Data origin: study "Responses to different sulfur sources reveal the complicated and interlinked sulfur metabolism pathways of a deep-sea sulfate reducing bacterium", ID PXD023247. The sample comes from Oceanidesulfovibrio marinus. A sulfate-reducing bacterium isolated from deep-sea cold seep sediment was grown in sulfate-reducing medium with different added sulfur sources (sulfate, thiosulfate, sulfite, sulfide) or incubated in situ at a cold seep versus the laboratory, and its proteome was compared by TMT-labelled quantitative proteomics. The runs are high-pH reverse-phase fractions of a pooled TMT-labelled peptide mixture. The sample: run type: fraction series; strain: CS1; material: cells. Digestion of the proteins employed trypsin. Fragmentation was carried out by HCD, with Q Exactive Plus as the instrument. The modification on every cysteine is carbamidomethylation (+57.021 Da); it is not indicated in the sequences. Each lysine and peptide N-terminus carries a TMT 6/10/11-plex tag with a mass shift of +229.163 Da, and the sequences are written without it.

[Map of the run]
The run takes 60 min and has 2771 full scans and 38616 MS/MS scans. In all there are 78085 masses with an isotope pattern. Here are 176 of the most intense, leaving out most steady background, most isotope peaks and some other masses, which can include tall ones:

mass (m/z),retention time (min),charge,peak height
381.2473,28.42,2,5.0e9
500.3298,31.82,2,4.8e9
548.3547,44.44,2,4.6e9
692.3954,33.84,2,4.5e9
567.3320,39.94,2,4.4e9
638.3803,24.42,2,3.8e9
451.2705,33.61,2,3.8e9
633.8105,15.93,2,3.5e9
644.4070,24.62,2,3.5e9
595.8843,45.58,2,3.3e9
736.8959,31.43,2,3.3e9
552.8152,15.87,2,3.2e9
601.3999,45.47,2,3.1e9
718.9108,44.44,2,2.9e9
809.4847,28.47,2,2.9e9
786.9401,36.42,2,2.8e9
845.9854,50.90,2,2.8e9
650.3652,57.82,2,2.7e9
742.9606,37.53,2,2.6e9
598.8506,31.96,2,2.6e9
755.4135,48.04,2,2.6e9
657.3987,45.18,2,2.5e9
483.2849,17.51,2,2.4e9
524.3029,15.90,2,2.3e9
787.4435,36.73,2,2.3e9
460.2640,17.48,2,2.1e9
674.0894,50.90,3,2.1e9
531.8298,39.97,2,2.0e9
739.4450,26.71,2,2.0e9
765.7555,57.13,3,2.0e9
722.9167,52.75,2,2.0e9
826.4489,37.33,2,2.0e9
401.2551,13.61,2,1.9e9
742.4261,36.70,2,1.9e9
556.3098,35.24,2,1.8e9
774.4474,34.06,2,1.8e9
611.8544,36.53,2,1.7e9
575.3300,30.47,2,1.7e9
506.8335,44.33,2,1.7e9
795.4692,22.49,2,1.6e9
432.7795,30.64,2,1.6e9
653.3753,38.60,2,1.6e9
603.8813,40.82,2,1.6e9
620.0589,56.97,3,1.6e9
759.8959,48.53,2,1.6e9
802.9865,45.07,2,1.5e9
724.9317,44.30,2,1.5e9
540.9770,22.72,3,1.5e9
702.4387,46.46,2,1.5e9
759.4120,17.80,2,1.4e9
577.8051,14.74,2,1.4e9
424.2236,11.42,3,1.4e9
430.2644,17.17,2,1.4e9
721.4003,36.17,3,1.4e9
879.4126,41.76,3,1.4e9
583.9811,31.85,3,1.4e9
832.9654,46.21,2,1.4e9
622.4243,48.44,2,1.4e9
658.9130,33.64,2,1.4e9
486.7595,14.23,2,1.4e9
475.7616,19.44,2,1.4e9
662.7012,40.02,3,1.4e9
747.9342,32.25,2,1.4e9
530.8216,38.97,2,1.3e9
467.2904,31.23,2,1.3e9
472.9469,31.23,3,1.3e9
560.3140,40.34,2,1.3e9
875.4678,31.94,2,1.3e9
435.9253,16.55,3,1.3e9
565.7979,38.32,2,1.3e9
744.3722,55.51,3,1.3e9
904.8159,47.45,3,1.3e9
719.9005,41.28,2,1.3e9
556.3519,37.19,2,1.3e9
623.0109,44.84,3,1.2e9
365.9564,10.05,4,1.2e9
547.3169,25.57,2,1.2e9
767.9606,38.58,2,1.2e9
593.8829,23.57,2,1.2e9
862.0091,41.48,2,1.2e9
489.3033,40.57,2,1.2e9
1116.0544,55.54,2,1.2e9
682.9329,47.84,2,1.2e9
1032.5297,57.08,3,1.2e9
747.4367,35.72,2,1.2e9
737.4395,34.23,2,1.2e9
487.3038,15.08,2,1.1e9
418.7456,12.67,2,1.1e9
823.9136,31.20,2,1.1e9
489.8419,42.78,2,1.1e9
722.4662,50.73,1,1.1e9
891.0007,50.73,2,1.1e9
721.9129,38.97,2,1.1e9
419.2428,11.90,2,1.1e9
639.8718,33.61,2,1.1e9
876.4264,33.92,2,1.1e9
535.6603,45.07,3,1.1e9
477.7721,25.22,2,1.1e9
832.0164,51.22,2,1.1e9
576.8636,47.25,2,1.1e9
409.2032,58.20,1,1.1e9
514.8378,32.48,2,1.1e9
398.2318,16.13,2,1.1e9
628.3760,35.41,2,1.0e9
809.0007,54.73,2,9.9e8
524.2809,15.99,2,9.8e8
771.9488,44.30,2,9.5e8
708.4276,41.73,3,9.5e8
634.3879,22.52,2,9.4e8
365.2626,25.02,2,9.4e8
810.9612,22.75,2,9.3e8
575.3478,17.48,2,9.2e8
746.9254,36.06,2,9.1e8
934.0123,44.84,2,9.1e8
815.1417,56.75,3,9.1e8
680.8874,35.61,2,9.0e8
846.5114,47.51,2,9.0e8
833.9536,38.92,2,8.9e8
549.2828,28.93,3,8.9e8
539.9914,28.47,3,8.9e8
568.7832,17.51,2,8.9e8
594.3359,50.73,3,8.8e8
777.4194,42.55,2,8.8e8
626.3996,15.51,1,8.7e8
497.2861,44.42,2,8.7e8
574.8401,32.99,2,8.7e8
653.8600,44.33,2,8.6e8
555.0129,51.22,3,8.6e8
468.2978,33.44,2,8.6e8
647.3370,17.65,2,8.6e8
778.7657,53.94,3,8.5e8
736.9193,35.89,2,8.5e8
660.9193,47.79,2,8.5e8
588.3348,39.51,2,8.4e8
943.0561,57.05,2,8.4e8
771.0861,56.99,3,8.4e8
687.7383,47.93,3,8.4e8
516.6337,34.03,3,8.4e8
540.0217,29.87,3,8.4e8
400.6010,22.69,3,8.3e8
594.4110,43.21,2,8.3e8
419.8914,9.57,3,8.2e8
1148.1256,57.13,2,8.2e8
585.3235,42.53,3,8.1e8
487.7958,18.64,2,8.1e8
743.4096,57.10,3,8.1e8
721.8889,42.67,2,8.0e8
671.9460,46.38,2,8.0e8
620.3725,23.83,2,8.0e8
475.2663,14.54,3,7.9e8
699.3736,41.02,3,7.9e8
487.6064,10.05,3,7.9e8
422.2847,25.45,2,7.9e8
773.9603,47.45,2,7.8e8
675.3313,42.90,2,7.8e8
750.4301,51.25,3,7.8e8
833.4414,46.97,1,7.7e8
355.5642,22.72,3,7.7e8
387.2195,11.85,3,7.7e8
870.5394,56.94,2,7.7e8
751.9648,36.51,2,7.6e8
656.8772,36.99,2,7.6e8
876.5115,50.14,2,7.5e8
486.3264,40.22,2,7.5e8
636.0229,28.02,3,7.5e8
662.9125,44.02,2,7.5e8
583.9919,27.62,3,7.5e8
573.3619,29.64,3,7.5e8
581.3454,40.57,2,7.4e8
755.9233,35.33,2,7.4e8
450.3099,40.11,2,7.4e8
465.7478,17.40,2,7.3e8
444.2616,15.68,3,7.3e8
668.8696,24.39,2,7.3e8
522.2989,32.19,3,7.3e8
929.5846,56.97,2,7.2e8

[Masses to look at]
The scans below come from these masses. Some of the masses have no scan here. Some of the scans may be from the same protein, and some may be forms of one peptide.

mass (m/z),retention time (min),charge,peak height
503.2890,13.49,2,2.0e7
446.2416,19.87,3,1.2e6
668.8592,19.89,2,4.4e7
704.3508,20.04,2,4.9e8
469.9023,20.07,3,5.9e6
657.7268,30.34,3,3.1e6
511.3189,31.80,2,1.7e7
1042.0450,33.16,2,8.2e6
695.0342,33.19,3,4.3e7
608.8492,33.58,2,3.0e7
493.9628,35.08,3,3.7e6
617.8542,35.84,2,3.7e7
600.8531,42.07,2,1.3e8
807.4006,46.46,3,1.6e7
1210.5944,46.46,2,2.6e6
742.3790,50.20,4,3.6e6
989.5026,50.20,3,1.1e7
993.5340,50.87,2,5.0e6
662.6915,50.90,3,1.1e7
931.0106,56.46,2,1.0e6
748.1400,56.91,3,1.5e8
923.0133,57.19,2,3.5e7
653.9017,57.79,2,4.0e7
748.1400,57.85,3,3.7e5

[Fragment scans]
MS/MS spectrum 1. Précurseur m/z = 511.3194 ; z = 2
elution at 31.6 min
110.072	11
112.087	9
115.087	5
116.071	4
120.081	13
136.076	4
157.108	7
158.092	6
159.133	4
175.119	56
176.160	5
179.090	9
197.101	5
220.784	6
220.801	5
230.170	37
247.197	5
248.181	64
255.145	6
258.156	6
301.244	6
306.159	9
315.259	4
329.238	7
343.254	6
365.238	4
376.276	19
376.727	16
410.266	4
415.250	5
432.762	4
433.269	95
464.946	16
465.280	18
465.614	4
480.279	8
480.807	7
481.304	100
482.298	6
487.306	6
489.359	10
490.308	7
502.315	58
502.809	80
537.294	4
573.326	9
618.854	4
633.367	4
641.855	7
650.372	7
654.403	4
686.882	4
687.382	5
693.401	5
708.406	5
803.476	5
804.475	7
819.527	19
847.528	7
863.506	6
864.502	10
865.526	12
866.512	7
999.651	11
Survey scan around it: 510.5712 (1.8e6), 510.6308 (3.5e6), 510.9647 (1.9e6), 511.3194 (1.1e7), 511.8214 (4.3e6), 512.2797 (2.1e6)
What it could be: none found

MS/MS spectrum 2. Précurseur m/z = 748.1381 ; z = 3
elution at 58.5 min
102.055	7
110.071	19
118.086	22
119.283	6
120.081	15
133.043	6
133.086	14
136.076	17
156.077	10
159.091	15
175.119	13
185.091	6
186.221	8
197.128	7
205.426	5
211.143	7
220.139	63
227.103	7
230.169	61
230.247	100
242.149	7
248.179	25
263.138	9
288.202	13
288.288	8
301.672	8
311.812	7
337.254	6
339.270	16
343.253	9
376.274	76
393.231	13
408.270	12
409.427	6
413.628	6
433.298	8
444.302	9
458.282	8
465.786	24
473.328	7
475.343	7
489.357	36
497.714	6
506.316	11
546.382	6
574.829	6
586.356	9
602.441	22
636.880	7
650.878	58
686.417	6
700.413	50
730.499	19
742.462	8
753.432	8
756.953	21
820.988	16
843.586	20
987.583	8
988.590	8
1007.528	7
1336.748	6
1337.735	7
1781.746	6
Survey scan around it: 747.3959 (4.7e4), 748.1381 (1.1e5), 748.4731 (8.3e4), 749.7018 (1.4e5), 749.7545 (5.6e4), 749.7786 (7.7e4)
What it could be: {"KIDDLQEVIQLLK": "99%"}
From: Nucleotide-binding protein DQK91_17750 (DQK91_17750, A0A6P1ZDF2)
Interpreted peaks: 102.055 E immonium; 230.169 tag ion; 376.274 y1; 408.270 b3^2; 465.786 b4^2; 489.357 y2; 586.356 b6^2; 602.441 y3; 650.878 b7^2; 700.413 b8^2; 730.499 y4; 742.462 p-NH3^3; 756.953 b9^2; 820.988 b10^2; 843.586 y5

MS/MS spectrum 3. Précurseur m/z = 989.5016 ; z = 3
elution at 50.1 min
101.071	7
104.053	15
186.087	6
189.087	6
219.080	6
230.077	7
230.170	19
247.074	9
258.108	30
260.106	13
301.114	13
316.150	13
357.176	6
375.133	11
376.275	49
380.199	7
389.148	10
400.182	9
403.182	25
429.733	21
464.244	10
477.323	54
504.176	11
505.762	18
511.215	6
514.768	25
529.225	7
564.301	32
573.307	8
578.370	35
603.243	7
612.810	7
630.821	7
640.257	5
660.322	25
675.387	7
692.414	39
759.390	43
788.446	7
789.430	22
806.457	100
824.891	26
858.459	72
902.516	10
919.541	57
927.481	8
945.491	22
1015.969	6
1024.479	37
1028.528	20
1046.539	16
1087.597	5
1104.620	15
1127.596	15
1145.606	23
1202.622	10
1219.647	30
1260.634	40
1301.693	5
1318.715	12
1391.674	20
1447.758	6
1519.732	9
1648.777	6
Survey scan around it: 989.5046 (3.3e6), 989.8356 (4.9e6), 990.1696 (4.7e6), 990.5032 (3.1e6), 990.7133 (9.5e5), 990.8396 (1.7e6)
What it could be: {"PSMDVVSTVDMQEVDNAINNTTK": "99%"}
From: Nucleotide-binding protein DQK91_17750 (DQK91_17750, A0A6P1ZDF2)
Interpreted peaks: 101.071 Q immonium; 104.053 M immonium; 186.087 internal NA; 189.087 internal ST; 219.080 internal SM; 230.077 internal DN; 230.170 tag ion; 247.074 internal MD; 258.108 internal QE; 260.106 internal MQ; 301.114 internal DNA; 316.150 internal TVD; 357.176 internal QEV; 375.133 internal DMQ; 376.275 y1; 389.148 internal MQE; 400.182 internal VDNA; 403.182 internal STVD; 477.323 y2; 504.176 internal DMQE; 578.370 y3; 660.322 b4; 675.387 y4-NH3; 692.414 y4; 759.390 b5; 788.446 y5-H2O; 789.430 y5-NH3; 806.457 y5; 858.459 b6; 902.516 y6-NH3; 919.541 y6; 927.481 b7-H2O; 945.491 b7; 1028.528 b8-H2O; 1046.539 b8; 1087.597 y8-NH3; 1104.620 y8; 1127.596 b9-H2O; 1145.606 b9; 1202.622 y9-NH3; 1219.647 y9; 1260.634 b10; 1301.693 y10-NH3; 1318.715 y10; 1391.674 b11; 1447.758 y11; 1519.732 b12; 1648.777 b13

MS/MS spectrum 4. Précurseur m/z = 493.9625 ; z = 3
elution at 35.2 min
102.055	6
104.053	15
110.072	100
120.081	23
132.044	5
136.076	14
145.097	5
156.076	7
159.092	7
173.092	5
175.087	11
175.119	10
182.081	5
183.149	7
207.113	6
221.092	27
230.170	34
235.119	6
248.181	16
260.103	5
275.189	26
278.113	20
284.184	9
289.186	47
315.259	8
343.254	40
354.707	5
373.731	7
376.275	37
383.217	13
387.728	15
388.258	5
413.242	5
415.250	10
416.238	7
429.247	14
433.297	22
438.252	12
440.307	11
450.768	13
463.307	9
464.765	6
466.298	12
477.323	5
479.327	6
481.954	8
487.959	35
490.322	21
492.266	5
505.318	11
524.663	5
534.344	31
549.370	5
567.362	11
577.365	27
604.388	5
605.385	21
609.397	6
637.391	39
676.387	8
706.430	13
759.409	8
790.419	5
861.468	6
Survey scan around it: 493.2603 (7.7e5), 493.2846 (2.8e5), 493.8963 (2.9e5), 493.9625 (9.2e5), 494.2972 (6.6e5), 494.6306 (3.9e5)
What it could be: {"LFFHTATGK": "99%"}
From: Probable chemoreceptor glutamine deamidase CheD (cheD, A0A6P1ZK10)
Interpreted peaks: 110.072 H immonium; 120.081 F immonium; 145.097 internal TA-CO; 173.092 internal TA; 230.170 tag ion; 315.259 a1; 343.254 b1; 376.275 y1; 387.728 b4^2; 413.242 y6-H2O^2; 429.247 b5-H2O^2; 433.297 y2; 438.252 b5^2; 464.765 b6-H2O^2; 487.959 p-H2O^3; 490.322 b2; 534.344 y3; 605.385 y4; 609.397 a3; 637.391 b3; 706.430 y5

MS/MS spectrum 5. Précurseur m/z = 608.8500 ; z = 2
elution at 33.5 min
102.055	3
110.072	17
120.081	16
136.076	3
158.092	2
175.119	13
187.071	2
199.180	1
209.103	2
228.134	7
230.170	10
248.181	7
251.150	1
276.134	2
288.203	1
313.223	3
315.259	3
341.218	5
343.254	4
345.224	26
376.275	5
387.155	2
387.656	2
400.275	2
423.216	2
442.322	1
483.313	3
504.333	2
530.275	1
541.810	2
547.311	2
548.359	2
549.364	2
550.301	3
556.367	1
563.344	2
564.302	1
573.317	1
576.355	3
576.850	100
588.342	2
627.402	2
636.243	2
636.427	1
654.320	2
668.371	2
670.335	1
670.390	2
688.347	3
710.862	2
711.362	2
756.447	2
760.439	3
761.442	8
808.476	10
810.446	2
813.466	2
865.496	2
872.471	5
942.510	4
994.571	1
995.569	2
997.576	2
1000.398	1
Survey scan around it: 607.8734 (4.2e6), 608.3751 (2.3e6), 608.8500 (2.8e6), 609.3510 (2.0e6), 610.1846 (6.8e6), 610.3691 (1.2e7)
What it could be: {"LGM[+15.9949]PLDGIR": "99%"}
From: Carbohydrate kinase family protein (DQK91_09390, A0A6P1ZHZ5)
Interpreted peaks: 158.092 y1-NH3; 175.119 y1; 230.170 tag ion; 288.203 y2; 315.259 a1; 343.254 b1; 345.224 y3; 400.275 b2; 483.313 b3-CH4SO; 547.311 b3; 576.850 p-CH4SO^2; 670.390 y6; 808.476 b6-CH4SO; 810.446 y8-CH4SO; 865.496 b7-CH4SO; 872.471 b6

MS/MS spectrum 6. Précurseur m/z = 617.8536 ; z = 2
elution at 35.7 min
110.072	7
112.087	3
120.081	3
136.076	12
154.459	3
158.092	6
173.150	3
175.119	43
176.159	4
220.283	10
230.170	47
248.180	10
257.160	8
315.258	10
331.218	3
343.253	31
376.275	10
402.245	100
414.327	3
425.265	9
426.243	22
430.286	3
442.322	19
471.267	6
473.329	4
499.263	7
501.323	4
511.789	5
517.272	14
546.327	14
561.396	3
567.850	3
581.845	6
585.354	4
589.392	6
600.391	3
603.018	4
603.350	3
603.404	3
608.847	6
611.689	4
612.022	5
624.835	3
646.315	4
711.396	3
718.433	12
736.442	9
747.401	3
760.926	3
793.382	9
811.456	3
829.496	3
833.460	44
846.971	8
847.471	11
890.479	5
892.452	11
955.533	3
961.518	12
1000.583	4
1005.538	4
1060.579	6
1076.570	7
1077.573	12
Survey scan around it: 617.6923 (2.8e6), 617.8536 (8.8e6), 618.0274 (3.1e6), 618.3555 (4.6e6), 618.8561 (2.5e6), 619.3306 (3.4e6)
What it could be: {"LSAMELSVR": "60%", "anything else": "40%"}
From: YhaN AAA domain-containing protein (E8L03_10990, A0ABX6NFP3), if the peptide is right
Interpreted peaks: 112.087 R-NH3 immonium; 158.092 y1-NH3; 175.119 y1; 230.170 tag ion; 257.160 y2-NH3; 315.258 a1; 343.253 b1; 430.286 b2; 473.329 a3; 501.323 b3; 603.350 y5; 608.847 p-H2O^2; 892.452 y8; 961.518 b7; 1060.579 b8

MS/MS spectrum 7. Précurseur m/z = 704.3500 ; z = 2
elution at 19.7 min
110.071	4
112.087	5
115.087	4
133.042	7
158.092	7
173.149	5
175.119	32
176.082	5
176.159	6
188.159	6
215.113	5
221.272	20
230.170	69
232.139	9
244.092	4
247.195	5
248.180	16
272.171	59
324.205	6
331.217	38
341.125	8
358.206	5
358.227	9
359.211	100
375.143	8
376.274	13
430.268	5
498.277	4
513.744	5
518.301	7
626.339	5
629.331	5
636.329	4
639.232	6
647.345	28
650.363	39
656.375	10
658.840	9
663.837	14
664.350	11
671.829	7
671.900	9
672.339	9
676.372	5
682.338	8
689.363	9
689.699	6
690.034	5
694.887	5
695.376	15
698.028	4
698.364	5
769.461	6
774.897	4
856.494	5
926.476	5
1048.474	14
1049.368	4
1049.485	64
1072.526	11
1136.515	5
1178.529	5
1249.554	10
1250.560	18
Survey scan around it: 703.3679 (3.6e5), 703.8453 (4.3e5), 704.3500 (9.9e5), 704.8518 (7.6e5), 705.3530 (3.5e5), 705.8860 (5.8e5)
What it could be: {"EPTVISCCGR": "99%"}
From: Carbohydrate kinase family protein (DQK91_09390, A0A6P1ZHZ5)
Interpreted peaks: 112.087 R-NH3 immonium; 133.042 C(cam) immonium; 158.092 y1-NH3; 175.119 y1; 215.113 y2-NH3; 230.170 tag ion; 232.139 y2; 331.217 a1; 359.211 b1; 375.143 y3-NH3; 639.232 y5; 656.375 b4; 769.461 b5; 856.494 b6; 1049.485 y9

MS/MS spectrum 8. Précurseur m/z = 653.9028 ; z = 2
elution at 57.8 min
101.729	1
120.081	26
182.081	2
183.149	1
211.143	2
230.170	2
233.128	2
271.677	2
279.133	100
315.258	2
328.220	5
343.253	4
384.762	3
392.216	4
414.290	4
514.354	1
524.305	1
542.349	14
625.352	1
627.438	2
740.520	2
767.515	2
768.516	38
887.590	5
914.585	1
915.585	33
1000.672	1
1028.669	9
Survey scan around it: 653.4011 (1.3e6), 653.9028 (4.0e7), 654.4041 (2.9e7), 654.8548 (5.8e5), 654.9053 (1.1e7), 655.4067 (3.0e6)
What it could be: {"IAQLLFLPY": "99%"}
From: dUTP diphosphatase (E8L03_06200, A0ABX6NDZ0)
Interpreted peaks: 120.081 F immonium; 182.081 y1; 183.149 internal LP-CO; 211.143 internal LP; 230.170 tag ion; 279.133 y2; 315.258 a1; 343.253 b1; 392.216 y3; 414.290 b2; 514.354 a3; 542.349 b3; 740.520 a5; 768.516 b5; 887.590 a6; 915.585 b6; 1000.672 a7; 1028.669 b7

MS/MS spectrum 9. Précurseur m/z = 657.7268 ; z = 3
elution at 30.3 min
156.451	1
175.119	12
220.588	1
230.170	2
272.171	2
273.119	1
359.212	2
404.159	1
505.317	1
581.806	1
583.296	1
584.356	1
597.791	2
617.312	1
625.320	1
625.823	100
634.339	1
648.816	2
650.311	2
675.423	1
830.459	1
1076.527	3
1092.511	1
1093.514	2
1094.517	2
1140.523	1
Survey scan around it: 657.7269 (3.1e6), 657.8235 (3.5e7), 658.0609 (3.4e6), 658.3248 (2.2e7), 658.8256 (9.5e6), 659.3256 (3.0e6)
What it could be: {"LRQEAVIQEGIEK": "85%", "anything else": "15%"}
From: Nucleotide-binding protein DQK91_17750 (DQK91_17750, A0A6P1ZDF2)
Interpreted peaks: 230.170 tag ion; 505.317 y2; 584.356 b8^2; 675.423 y4

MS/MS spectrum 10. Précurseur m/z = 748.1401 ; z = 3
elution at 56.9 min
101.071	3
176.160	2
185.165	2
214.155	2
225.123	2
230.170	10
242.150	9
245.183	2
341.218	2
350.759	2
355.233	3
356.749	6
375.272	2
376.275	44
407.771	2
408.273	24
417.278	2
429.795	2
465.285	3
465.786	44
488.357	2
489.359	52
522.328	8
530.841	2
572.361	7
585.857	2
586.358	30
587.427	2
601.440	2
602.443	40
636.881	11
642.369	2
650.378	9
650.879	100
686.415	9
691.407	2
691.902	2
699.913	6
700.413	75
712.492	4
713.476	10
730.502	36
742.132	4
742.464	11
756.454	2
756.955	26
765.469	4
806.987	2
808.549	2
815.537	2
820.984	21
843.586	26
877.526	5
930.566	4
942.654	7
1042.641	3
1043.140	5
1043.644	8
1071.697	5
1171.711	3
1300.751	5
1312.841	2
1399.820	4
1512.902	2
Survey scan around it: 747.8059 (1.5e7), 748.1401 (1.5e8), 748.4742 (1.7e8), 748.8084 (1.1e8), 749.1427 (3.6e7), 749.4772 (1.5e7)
Same precursor as scan 2, but 2 min earlier. Shared peaks include that scan's b8^2, b9^2, b10^2, y1, y2, y3, y4 and y5.
What it could be: {"KIDDLQEVIQLLK": "99%"}
From: Nucleotide-binding protein DQK91_17750 (DQK91_17750, A0A6P1ZDF2)
Interpreted peaks: 101.071 Q immonium; 214.155 internal LQ-CO; 230.170 tag ion; 242.150 internal LQ; 245.183 y2^2; 341.218 internal VIQ; 350.759 b2^2; 355.233 internal IQL; 376.275 y1; 408.273 b3^2; 465.786 b4^2; 489.359 y2; 522.328 b5^2; 586.358 b6^2; 587.427 b1; 602.443 y3; 642.369 b7-NH3^2; 650.879 b7^2; 691.407 b8-H2O^2; 691.902 b8-NH3^2; 700.413 b8^2; 712.492 y4-H2O; 713.476 y4-NH3; 730.502 y4; 742.132 p-H2O^3; 742.464 p-NH3^3; 756.955 b9^2; 815.537 b3; 820.984 b10^2; 843.586 y5; 877.526 b11^2; 930.566 b4; 942.654 y6; 1043.644 b5; 1071.697 y7; 1171.711 b6; 1300.751 b7; 1312.841 y9; 1399.820 b8; 1512.902 b9

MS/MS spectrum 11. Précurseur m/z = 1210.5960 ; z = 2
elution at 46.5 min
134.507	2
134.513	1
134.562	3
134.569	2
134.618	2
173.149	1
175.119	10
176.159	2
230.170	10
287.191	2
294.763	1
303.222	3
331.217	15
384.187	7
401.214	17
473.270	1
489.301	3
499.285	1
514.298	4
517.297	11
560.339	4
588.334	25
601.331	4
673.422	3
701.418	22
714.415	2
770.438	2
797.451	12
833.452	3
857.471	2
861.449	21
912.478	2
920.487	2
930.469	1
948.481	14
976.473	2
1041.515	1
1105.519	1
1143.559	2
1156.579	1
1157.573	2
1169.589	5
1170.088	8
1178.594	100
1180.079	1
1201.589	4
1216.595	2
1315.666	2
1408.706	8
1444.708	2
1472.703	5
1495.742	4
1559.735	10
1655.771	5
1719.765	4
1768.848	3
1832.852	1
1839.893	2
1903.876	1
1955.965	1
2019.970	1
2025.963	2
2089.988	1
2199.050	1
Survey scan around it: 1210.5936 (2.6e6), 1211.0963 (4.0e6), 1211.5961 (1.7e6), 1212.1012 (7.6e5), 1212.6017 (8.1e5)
What it could be: {"TWAICSPGNVEDM[+15.9949]LSLPER": "99%"}
From: Carbohydrate kinase family protein (DQK91_09390, A0A6P1ZHZ5)
Interpreted peaks: 175.119 y1; 230.170 tag ion; 303.222 a1; 331.217 b1; 384.187 y3-NH3; 401.214 y3; 489.301 a2; 499.285 b2-H2O; 514.298 y4; 517.297 b2; 560.339 a3; 588.334 b3; 601.331 y5; 673.422 a4; 701.418 b4; 714.415 y6; 797.451 y7-CH4SO; 833.452 a5; 861.449 b5; 912.478 y8-CH4SO; 920.487 a6; 930.469 b6-H2O; 948.481 b6; 976.473 y8; 1041.515 y9-CH4SO; 1105.519 y9; 1178.594 p-CH4SO^2; 1201.589 p-H2O^2; 1216.595 b9; 1315.666 b10; 1408.706 y13-CH4SO; 1444.708 b11; 1472.703 y13; 1495.742 y14-CH4SO; 1559.735 b12; 1655.771 y15-CH4SO; 1719.765 y15; 1768.848 y16-CH4SO; 1832.852 y16; 1839.893 y17-CH4SO; 1903.876 y17; 1955.965 b16-CH4SO; 2019.970 b16; 2025.963 y18-CH4SO

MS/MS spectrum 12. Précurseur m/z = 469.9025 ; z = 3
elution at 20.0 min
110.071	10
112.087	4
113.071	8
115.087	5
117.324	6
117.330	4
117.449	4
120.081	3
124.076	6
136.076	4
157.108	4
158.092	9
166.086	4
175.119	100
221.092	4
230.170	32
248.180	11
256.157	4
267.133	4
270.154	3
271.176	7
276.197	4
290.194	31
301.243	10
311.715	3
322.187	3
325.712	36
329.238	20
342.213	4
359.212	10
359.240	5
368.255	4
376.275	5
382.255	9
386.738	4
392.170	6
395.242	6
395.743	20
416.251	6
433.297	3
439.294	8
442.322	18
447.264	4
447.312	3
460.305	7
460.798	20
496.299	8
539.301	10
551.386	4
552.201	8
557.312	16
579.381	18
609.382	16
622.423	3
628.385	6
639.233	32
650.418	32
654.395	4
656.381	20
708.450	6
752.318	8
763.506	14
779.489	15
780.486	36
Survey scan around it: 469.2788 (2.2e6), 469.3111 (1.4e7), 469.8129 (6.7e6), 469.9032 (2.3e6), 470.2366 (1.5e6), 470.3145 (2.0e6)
Same neutral mass as scan 7, in a different charge state and at about the same time. The peaks in common include scan 7's b1, b4, y1 and y5.
What it could be: {"EPTVISCCGR": "99%"}
From: Carbohydrate kinase family protein (DQK91_09390, A0A6P1ZHZ5)
Interpreted peaks: 112.087 R-NH3 immonium; 157.108 y1-H2O; 158.092 y1-NH3; 175.119 y1; 230.170 tag ion; 359.212 b1; 392.170 y3; 539.301 b3-H2O; 552.201 y4; 557.312 b3; 628.385 a4; 639.233 y5; 656.381 b4; 752.318 y6

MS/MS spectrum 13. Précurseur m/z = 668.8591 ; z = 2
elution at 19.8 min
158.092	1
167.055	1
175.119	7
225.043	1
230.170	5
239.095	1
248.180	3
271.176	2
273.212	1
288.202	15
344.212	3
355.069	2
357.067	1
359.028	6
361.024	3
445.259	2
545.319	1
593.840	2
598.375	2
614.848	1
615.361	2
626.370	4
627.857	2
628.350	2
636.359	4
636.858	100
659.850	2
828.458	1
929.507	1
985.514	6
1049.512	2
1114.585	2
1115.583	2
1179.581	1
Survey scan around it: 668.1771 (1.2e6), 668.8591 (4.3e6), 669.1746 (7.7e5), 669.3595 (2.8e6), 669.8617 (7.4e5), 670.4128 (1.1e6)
What it could be: {"NTGLSM[+15.9949]AEIR": "99%"}
From: Carbohydrate kinase family protein (DQK91_09390, A0A6P1ZHZ5)
Interpreted peaks: 158.092 y1-NH3; 175.119 y1; 230.170 tag ion; 271.176 y2-NH3; 288.202 y2; 344.212 b1; 445.259 b2; 615.361 b4; 636.858 p-CH4SO^2; 659.850 p-H2O^2; 828.458 y8-CH4SO; 929.507 y9-CH4SO; 985.514 b8-CH4SO; 1049.512 b8

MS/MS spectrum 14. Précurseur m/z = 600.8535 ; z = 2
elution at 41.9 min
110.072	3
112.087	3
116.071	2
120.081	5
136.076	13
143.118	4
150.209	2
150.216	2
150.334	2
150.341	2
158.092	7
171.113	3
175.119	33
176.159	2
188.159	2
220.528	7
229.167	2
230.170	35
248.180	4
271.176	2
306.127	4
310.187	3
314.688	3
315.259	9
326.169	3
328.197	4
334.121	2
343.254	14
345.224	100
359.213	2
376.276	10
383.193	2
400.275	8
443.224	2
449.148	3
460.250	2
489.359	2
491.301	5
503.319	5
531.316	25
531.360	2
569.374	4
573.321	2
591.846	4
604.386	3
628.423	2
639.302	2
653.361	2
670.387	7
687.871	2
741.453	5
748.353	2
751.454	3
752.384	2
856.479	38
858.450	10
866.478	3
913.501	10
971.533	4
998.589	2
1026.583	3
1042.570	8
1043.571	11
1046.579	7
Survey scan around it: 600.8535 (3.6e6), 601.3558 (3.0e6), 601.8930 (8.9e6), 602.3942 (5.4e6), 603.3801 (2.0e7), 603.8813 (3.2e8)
Relative to scan 5, the neutral mass is about 15.99 Da lighter. Shared peaks include that scan's b1, b2, y1, y3 and y6. Moved by the same mass: scan 5's b3 to 531.316, b6 to 856.479.
What it could be: {"LGMPLDGIR": "99%"}
From: Carbohydrate kinase family protein (DQK91_09390, A0A6P1ZHZ5)
Interpreted peaks: 112.087 R-NH3 immonium; 143.118 internal GI-CO; 158.092 y1-NH3; 171.113 internal GI; 175.119 y1; 230.170 tag ion; 271.176 y2-NH3; 315.259 a1; 326.169 internal PLD; 328.197 y3-NH3; 343.254 b1; 345.224 y3; 383.193 internal PLDG; 400.275 b2; 443.224 y4-NH3; 460.250 y4; 503.319 a3; 531.316 b3; 591.846 p-H2O^2; 653.361 y6-NH3; 670.387 y6; 741.453 b5; 856.479 b6; 858.450 y8; 913.501 b7; 998.589 a8; 1026.583 b8

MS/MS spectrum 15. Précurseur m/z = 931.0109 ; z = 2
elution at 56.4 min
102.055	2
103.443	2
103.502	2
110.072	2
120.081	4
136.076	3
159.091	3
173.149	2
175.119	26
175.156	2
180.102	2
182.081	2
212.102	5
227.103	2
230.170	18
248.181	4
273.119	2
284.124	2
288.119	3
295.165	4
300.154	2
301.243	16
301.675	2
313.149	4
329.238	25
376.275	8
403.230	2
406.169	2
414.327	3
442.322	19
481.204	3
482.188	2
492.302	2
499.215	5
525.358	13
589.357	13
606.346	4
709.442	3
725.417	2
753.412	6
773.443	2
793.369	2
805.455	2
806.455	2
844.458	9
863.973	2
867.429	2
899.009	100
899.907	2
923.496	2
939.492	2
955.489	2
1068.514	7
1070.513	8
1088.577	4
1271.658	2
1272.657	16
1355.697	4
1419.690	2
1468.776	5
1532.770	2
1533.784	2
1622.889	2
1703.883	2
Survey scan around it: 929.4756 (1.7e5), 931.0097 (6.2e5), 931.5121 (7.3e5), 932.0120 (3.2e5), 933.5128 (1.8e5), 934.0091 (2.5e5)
What it could be: {"VLM[+15.9949]PSPGEIFAALDR": "99%"}
From: Uncharacterized protein (DQK91_08585, A0A6P1ZIJ4)
Interpreted peaks: 102.055 E immonium; 120.081 F immonium; 175.119 y1; 230.170 tag ion; 273.119 y2-NH3; 284.124 internal PGE; 300.154 internal GEI; 301.243 a1; 329.238 b1; 403.230 y3; 414.327 a2; 442.322 b2; 525.358 b3-CH4SO; 589.357 b3; 709.442 b5-CH4SO; 773.443 b5; 805.455 y7; 899.009 p-CH4SO^2; 1088.577 y10; 1272.657 y12; 1355.697 y13-CH4SO; 1419.690 y13; 1468.776 y14-CH4SO; 1532.770 y14; 1533.784 y14+i; 1622.889 b14-CH4SO

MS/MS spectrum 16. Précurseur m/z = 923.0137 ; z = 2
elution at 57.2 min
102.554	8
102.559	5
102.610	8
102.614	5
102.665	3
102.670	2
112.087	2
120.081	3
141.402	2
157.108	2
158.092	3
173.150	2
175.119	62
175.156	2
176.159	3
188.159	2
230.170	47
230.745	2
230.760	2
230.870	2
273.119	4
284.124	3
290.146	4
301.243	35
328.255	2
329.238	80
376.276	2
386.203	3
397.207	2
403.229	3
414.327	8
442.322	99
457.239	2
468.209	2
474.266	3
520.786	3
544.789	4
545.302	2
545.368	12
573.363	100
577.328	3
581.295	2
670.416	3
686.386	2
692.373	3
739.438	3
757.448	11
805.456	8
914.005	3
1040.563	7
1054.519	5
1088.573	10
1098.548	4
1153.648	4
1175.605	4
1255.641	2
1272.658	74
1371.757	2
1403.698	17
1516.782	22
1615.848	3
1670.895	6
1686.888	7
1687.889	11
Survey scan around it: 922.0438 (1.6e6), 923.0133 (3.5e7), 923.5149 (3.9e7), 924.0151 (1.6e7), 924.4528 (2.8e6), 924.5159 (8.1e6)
Relative to scan 15, this peptide measures about 15.99 Da lighter. Recurring here: that scan's b1, b2, y1, y3, y7, y10 and y12. Moved by the same mass: that scan's b3 to 573.363, b5 to 757.448, y13 to 1403.698, y14 to 1516.782.
What it could be: {"VLMPSPGEIFAALDR": "99%"}
From: Uncharacterized protein (DQK91_08585, A0A6P1ZIJ4)
Interpreted peaks: 112.087 R-NH3 immonium; 120.081 F immonium; 157.108 y1-H2O; 158.092 y1-NH3; 175.119 y1; 230.170 tag ion; 273.119 y2-NH3; 284.124 internal PGE; 290.146 y2; 301.243 a1; 329.238 b1; 386.203 y3-NH3; 397.207 internal PGEI; 403.229 y3; 414.327 a2; 442.322 b2; 457.239 y4-NH3; 468.209 internal PSPGE; 474.266 y4; 544.789 y10^2; 545.302 y5; 545.368 a3; 573.363 b3; 581.295 internal PSPGEI; 670.416 b4; 692.373 y6; 739.438 b5-H2O; 757.448 b5; 805.456 y7; 914.005 p-H2O^2; 1040.563 b8; 1088.573 y10; 1153.648 b9; 1175.605 y11; 1255.641 y12-NH3; 1272.658 y12; 1371.757 b11; 1403.698 y13; 1516.782 y14; 1670.895 b14

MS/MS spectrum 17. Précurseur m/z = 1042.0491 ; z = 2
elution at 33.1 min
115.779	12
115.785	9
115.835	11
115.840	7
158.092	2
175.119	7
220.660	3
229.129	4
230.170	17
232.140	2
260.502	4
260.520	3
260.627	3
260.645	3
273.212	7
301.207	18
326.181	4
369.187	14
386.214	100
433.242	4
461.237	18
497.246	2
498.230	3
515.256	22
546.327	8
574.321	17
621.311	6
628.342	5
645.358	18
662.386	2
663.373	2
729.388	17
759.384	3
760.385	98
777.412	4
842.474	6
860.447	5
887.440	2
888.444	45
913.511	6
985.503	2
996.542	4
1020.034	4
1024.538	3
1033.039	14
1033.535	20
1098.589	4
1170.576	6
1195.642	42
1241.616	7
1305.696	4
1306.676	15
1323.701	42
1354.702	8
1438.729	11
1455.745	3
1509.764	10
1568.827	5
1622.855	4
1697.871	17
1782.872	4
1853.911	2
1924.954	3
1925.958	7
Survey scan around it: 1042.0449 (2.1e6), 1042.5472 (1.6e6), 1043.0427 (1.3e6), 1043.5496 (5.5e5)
What it could be: {"ACLADQPGQAITIEPGGR": "99%"}
From: dUTP diphosphatase (E8L03_06200, A0ABX6NDZ0)
Interpreted peaks: 158.092 y1-NH3; 175.119 y1; 230.170 tag ion; 232.140 y2; 273.212 a1; 301.207 b1; 369.187 y4-NH3; 386.214 y4; 433.242 a2; 461.237 b2; 497.246 y5-H2O; 498.230 y5-NH3; 515.256 y5; 546.327 a3; 574.321 b3; 628.342 y6; 645.358 b4; 729.388 y7; 760.385 b5; 842.474 y8; 860.447 a6; 888.444 b6; 913.511 y9; 985.503 b7; 1024.538 y10-NH3; 1033.039 p-H2O^2; 1033.535 p-NH3^2; 1098.589 y11; 1170.576 b9; 1195.642 y12; 1241.616 b10; 1305.696 y13-H2O; 1306.676 y13-NH3; 1323.701 y13; 1354.702 b11; 1438.729 y14; 1455.745 b12; 1509.764 y15; 1568.827 b13; 1622.855 y16; 1697.871 b14; 1782.872 y17

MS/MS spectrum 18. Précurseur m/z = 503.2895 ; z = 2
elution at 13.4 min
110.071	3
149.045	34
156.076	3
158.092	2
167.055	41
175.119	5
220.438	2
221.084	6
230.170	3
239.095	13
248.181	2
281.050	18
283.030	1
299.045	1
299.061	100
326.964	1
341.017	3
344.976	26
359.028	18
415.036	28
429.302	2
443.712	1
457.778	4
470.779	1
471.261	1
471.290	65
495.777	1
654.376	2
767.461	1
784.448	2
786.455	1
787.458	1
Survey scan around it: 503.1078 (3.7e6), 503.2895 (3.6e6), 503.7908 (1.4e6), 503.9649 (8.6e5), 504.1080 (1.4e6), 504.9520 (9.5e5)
What it could be: {"GAVGM[+15.9949]GIR": "50%", "anything else": "50%"}
From: phosphoglycolate phosphatase (E8L03_13645, A0ABX6NGZ7), if the peptide is right
Interpreted peaks: 158.092 y1-NH3; 175.119 y1; 230.170 tag ion; 429.302 a3; 471.290 p-CH4SO^2; 654.376 b6-CH4SO; 767.461 b7-CH4SO

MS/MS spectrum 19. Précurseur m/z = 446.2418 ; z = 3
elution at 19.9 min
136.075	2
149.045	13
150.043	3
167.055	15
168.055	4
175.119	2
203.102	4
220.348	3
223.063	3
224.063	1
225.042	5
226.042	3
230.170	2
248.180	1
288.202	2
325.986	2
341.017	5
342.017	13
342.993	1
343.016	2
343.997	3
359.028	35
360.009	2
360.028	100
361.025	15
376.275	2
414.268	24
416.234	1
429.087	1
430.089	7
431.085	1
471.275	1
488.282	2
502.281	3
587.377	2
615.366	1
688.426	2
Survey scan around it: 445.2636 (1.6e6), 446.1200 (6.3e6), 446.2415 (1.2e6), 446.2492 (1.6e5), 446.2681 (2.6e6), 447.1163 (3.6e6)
The same neutral mass as scan 13, in a different charge state and at about the same time. Shared peaks include that scan's b4, y1 and y2.
What it could be: {"NTGLSM[+15.9949]AEIR": "90%"}
From: Carbohydrate kinase family protein (DQK91_09390, A0A6P1ZHZ5)
Interpreted peaks: 175.119 y1; 230.170 tag ion; 288.202 y2; 488.282 y4; 502.281 b3; 615.366 b4

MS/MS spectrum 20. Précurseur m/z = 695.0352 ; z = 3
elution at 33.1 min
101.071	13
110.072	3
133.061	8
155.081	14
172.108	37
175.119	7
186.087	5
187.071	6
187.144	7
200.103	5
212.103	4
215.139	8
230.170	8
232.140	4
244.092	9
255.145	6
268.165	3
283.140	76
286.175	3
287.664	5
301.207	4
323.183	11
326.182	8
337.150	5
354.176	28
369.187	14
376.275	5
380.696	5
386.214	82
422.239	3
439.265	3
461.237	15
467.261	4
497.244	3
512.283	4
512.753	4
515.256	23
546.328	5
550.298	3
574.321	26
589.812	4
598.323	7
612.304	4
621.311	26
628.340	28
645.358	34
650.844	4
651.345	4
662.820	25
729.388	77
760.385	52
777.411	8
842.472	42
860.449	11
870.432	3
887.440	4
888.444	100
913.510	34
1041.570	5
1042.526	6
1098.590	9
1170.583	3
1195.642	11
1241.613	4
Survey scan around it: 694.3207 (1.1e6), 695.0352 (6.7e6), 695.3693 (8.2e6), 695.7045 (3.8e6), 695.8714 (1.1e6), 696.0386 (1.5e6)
The same neutral mass as scan 17, at another charge and at about the same time. Recurring here: scan 17's y4, y5, y6, y7, y8, y9, y11 and y12.
What it could be: {"ACLADQPGQAITIEPGGR": "99%"}
From: dUTP diphosphatase (E8L03_06200, A0ABX6NDZ0)
Interpreted peaks: 101.071 Q immonium; 155.081 internal PG; 172.108 internal QA-CO; 175.119 y1; 186.087 internal GQ; 187.071 internal AD; 187.144 internal IT-CO; 200.103 internal QA; 212.103 internal PGG; 215.139 internal IT; 230.170 tag ion; 232.140 y2; 244.092 internal DQ; 268.165 internal AIT-H2O; 283.140 internal QPG; 286.175 internal AIT; 301.207 b1; 354.176 internal PGQA; 369.187 y4-NH3; 386.214 y4; 461.237 b2; 467.261 internal PGQAI; 497.244 y5-H2O; 512.283 y10-H2O^2; 515.256 y5; 546.328 a3; 574.321 b3; 589.812 y12-NH3^2; 598.323 y12^2; 628.340 y6; 645.358 b4; 729.388 y7; 760.385 b5; 842.472 y8; 860.449 a6; 870.432 b6-H2O; 888.444 b6; 913.510 y9; 1041.570 y10; 1042.526 b8; 1098.590 y11; 1170.583 b9; 1195.642 y12; 1241.613 b10

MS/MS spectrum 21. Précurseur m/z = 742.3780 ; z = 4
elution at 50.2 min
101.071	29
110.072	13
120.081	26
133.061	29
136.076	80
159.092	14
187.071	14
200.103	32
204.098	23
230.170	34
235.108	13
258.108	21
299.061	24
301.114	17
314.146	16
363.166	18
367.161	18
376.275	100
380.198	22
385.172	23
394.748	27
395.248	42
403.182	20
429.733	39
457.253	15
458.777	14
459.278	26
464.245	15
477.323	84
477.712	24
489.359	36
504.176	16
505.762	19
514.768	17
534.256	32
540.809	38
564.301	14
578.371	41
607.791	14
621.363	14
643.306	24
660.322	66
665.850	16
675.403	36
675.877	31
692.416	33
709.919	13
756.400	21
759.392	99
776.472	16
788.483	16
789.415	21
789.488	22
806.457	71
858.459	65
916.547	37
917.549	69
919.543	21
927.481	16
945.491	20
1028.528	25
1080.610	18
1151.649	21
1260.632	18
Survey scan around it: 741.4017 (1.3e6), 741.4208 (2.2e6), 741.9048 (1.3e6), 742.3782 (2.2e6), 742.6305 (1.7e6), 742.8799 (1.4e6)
The same neutral mass as scan 3, at another charge and at about the same time. Shared peaks include that scan's b7, b10, y1, y2, y3, y4, y5 and y6.
What it could be: {"PSMDVVSTVDMQEVDNAINNTTK": "99%"}
From: Nucleotide-binding protein DQK91_17750 (DQK91_17750, A0A6P1ZDF2)
Interpreted peaks: 101.071 Q immonium; 230.170 tag ion; 301.114 internal DNA; 376.275 y1; 403.182 internal STVD; 477.323 y2; 504.176 internal DMQE; 578.371 y3; 660.322 b4; 692.416 y4; 759.392 b5; 806.457 y5; 858.459 b6; 919.543 y6; 927.481 b7-H2O; 945.491 b7; 1028.528 b8-H2O; 1260.632 b10

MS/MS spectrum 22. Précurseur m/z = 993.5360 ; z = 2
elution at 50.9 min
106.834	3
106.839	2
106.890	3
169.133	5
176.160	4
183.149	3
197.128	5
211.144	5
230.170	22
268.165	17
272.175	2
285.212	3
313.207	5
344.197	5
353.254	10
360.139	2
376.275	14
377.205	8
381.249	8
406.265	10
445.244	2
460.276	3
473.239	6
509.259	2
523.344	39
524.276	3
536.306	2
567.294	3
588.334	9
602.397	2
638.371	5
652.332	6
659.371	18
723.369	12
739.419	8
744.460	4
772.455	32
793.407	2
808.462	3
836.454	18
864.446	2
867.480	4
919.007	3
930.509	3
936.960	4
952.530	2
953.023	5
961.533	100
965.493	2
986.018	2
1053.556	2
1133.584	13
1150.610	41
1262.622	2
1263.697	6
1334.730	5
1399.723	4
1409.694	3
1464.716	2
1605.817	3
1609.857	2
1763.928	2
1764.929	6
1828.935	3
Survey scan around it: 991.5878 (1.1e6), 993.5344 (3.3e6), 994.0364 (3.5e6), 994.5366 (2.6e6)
What it could be: {"M[+15.9949]FQALPWQTDFK": "99%"}
From: Probable membrane transporter protein (DQK91_17830, A0A6P1ZBQ2)
Interpreted peaks: 230.170 tag ion; 376.275 y1; 377.205 b1; 460.276 b2-CH4SO; 523.344 y2; 524.276 b2; 567.294 y7-NH3^2; 588.334 b3-CH4SO; 638.371 y3; 652.332 b3; 659.371 b4-CH4SO; 723.369 b4; 739.419 y4; 772.455 b5-CH4SO; 808.462 a5; 836.454 b5; 867.480 y5; 961.533 p-CH4SO^2; 1053.556 y6; 1133.584 y7-NH3; 1150.610 y7; 1263.697 y8; 1334.730 y9; 1399.723 b10-CH4SO; 1609.857 y11

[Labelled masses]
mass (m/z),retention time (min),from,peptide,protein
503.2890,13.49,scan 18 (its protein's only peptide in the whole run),GAVGM[+15.9949]GIR (uncertain),"phosphoglycolate phosphatase (A0ABX6NGZ7), if the peptide is right (rests on one peptide)"
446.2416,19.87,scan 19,NTGLSM[+15.9949]AEIR,Carbohydrate kinase family protein (A0A6P1ZHZ5)
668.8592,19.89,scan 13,NTGLSM[+15.9949]AEIR,Carbohydrate kinase family protein (A0A6P1ZHZ5)
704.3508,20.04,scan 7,EPTVISCCGR,Carbohydrate kinase family protein (A0A6P1ZHZ5)
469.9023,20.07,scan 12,EPTVISCCGR,Carbohydrate kinase family protein (A0A6P1ZHZ5)
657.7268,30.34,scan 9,LRQEAVIQEGIEK,Nucleotide-binding protein DQK91_17750 (A0A6P1ZDF2)
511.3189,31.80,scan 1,not assigned,-
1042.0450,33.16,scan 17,ACLADQPGQAITIEPGGR,dUTP diphosphatase (A0ABX6NDZ0)
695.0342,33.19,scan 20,ACLADQPGQAITIEPGGR,dUTP diphosphatase (A0ABX6NDZ0)
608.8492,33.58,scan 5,LGM[+15.9949]PLDGIR,Carbohydrate kinase family protein (A0A6P1ZHZ5)
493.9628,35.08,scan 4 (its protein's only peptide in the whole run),LFFHTATGK,cheD (rests on one peptide)
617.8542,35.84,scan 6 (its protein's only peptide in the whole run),LSAMELSVR (uncertain),"YhaN AAA domain-containing protein (A0ABX6NFP3), if the peptide is right (rests on one peptide)"
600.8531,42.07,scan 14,LGMPLDGIR,Carbohydrate kinase family protein (A0A6P1ZHZ5)
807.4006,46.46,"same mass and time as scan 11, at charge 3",TWAICSPGNVEDM[+15.9949]LSLPER,Carbohydrate kinase family protein (A0A6P1ZHZ5)
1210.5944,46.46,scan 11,TWAICSPGNVEDM[+15.9949]LSLPER,Carbohydrate kinase family protein (A0A6P1ZHZ5)
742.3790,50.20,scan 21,PSMDVVSTVDMQEVDNAINNTTK,Nucleotide-binding protein DQK91_17750 (A0A6P1ZDF2)
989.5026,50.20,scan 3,PSMDVVSTVDMQEVDNAINNTTK,Nucleotide-binding protein DQK91_17750 (A0A6P1ZDF2)
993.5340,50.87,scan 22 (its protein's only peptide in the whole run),M[+15.9949]FQALPWQTDFK,Probable membrane transporter protein (A0A6P1ZBQ2) (rests on one peptide)
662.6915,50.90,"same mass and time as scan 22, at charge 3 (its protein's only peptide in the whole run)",M[+15.9949]FQALPWQTDFK,Probable membrane transporter protein (A0A6P1ZBQ2) (rests on one peptide)
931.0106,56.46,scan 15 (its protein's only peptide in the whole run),VLM[+15.9949]PSPGEIFAALDR,Uncharacterized protein (A0A6P1ZIJ4) (rests on one peptide)
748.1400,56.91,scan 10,KIDDLQEVIQLLK,Nucleotide-binding protein DQK91_17750 (A0A6P1ZDF2)
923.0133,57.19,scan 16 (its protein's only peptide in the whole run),VLMPSPGEIFAALDR,Uncharacterized protein (A0A6P1ZIJ4) (rests on one peptide)
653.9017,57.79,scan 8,IAQLLFLPY,dUTP diphosphatase (A0ABX6NDZ0)
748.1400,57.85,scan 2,KIDDLQEVIQLLK,Nucleotide-binding protein DQK91_17750 (A0A6P1ZDF2)

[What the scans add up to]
- Scans 2, 3, 9, 10 and 21: 3 peptides of Nucleotide-binding protein DQK91_17750 (DQK91_17750, A0A6P1ZDF2). These scans cover residues 2-24, 92-104 and 136-148 of its 163 residues.
- Scans 5, 7, 11, 12, 13, 14 and 19: 4 peptides of Carbohydrate kinase family protein (DQK91_09390, A0A6P1ZHZ5). These scans cover residues 63-72, 84-92, 137-155 and 202-211 of its 311 residues.
- Scans 8, 17 and 20: 2 peptides of dUTP diphosphatase (E8L03_06200, A0ABX6NDZ0). These scans cover residues 45-62 and 131-139 of its 165 residues.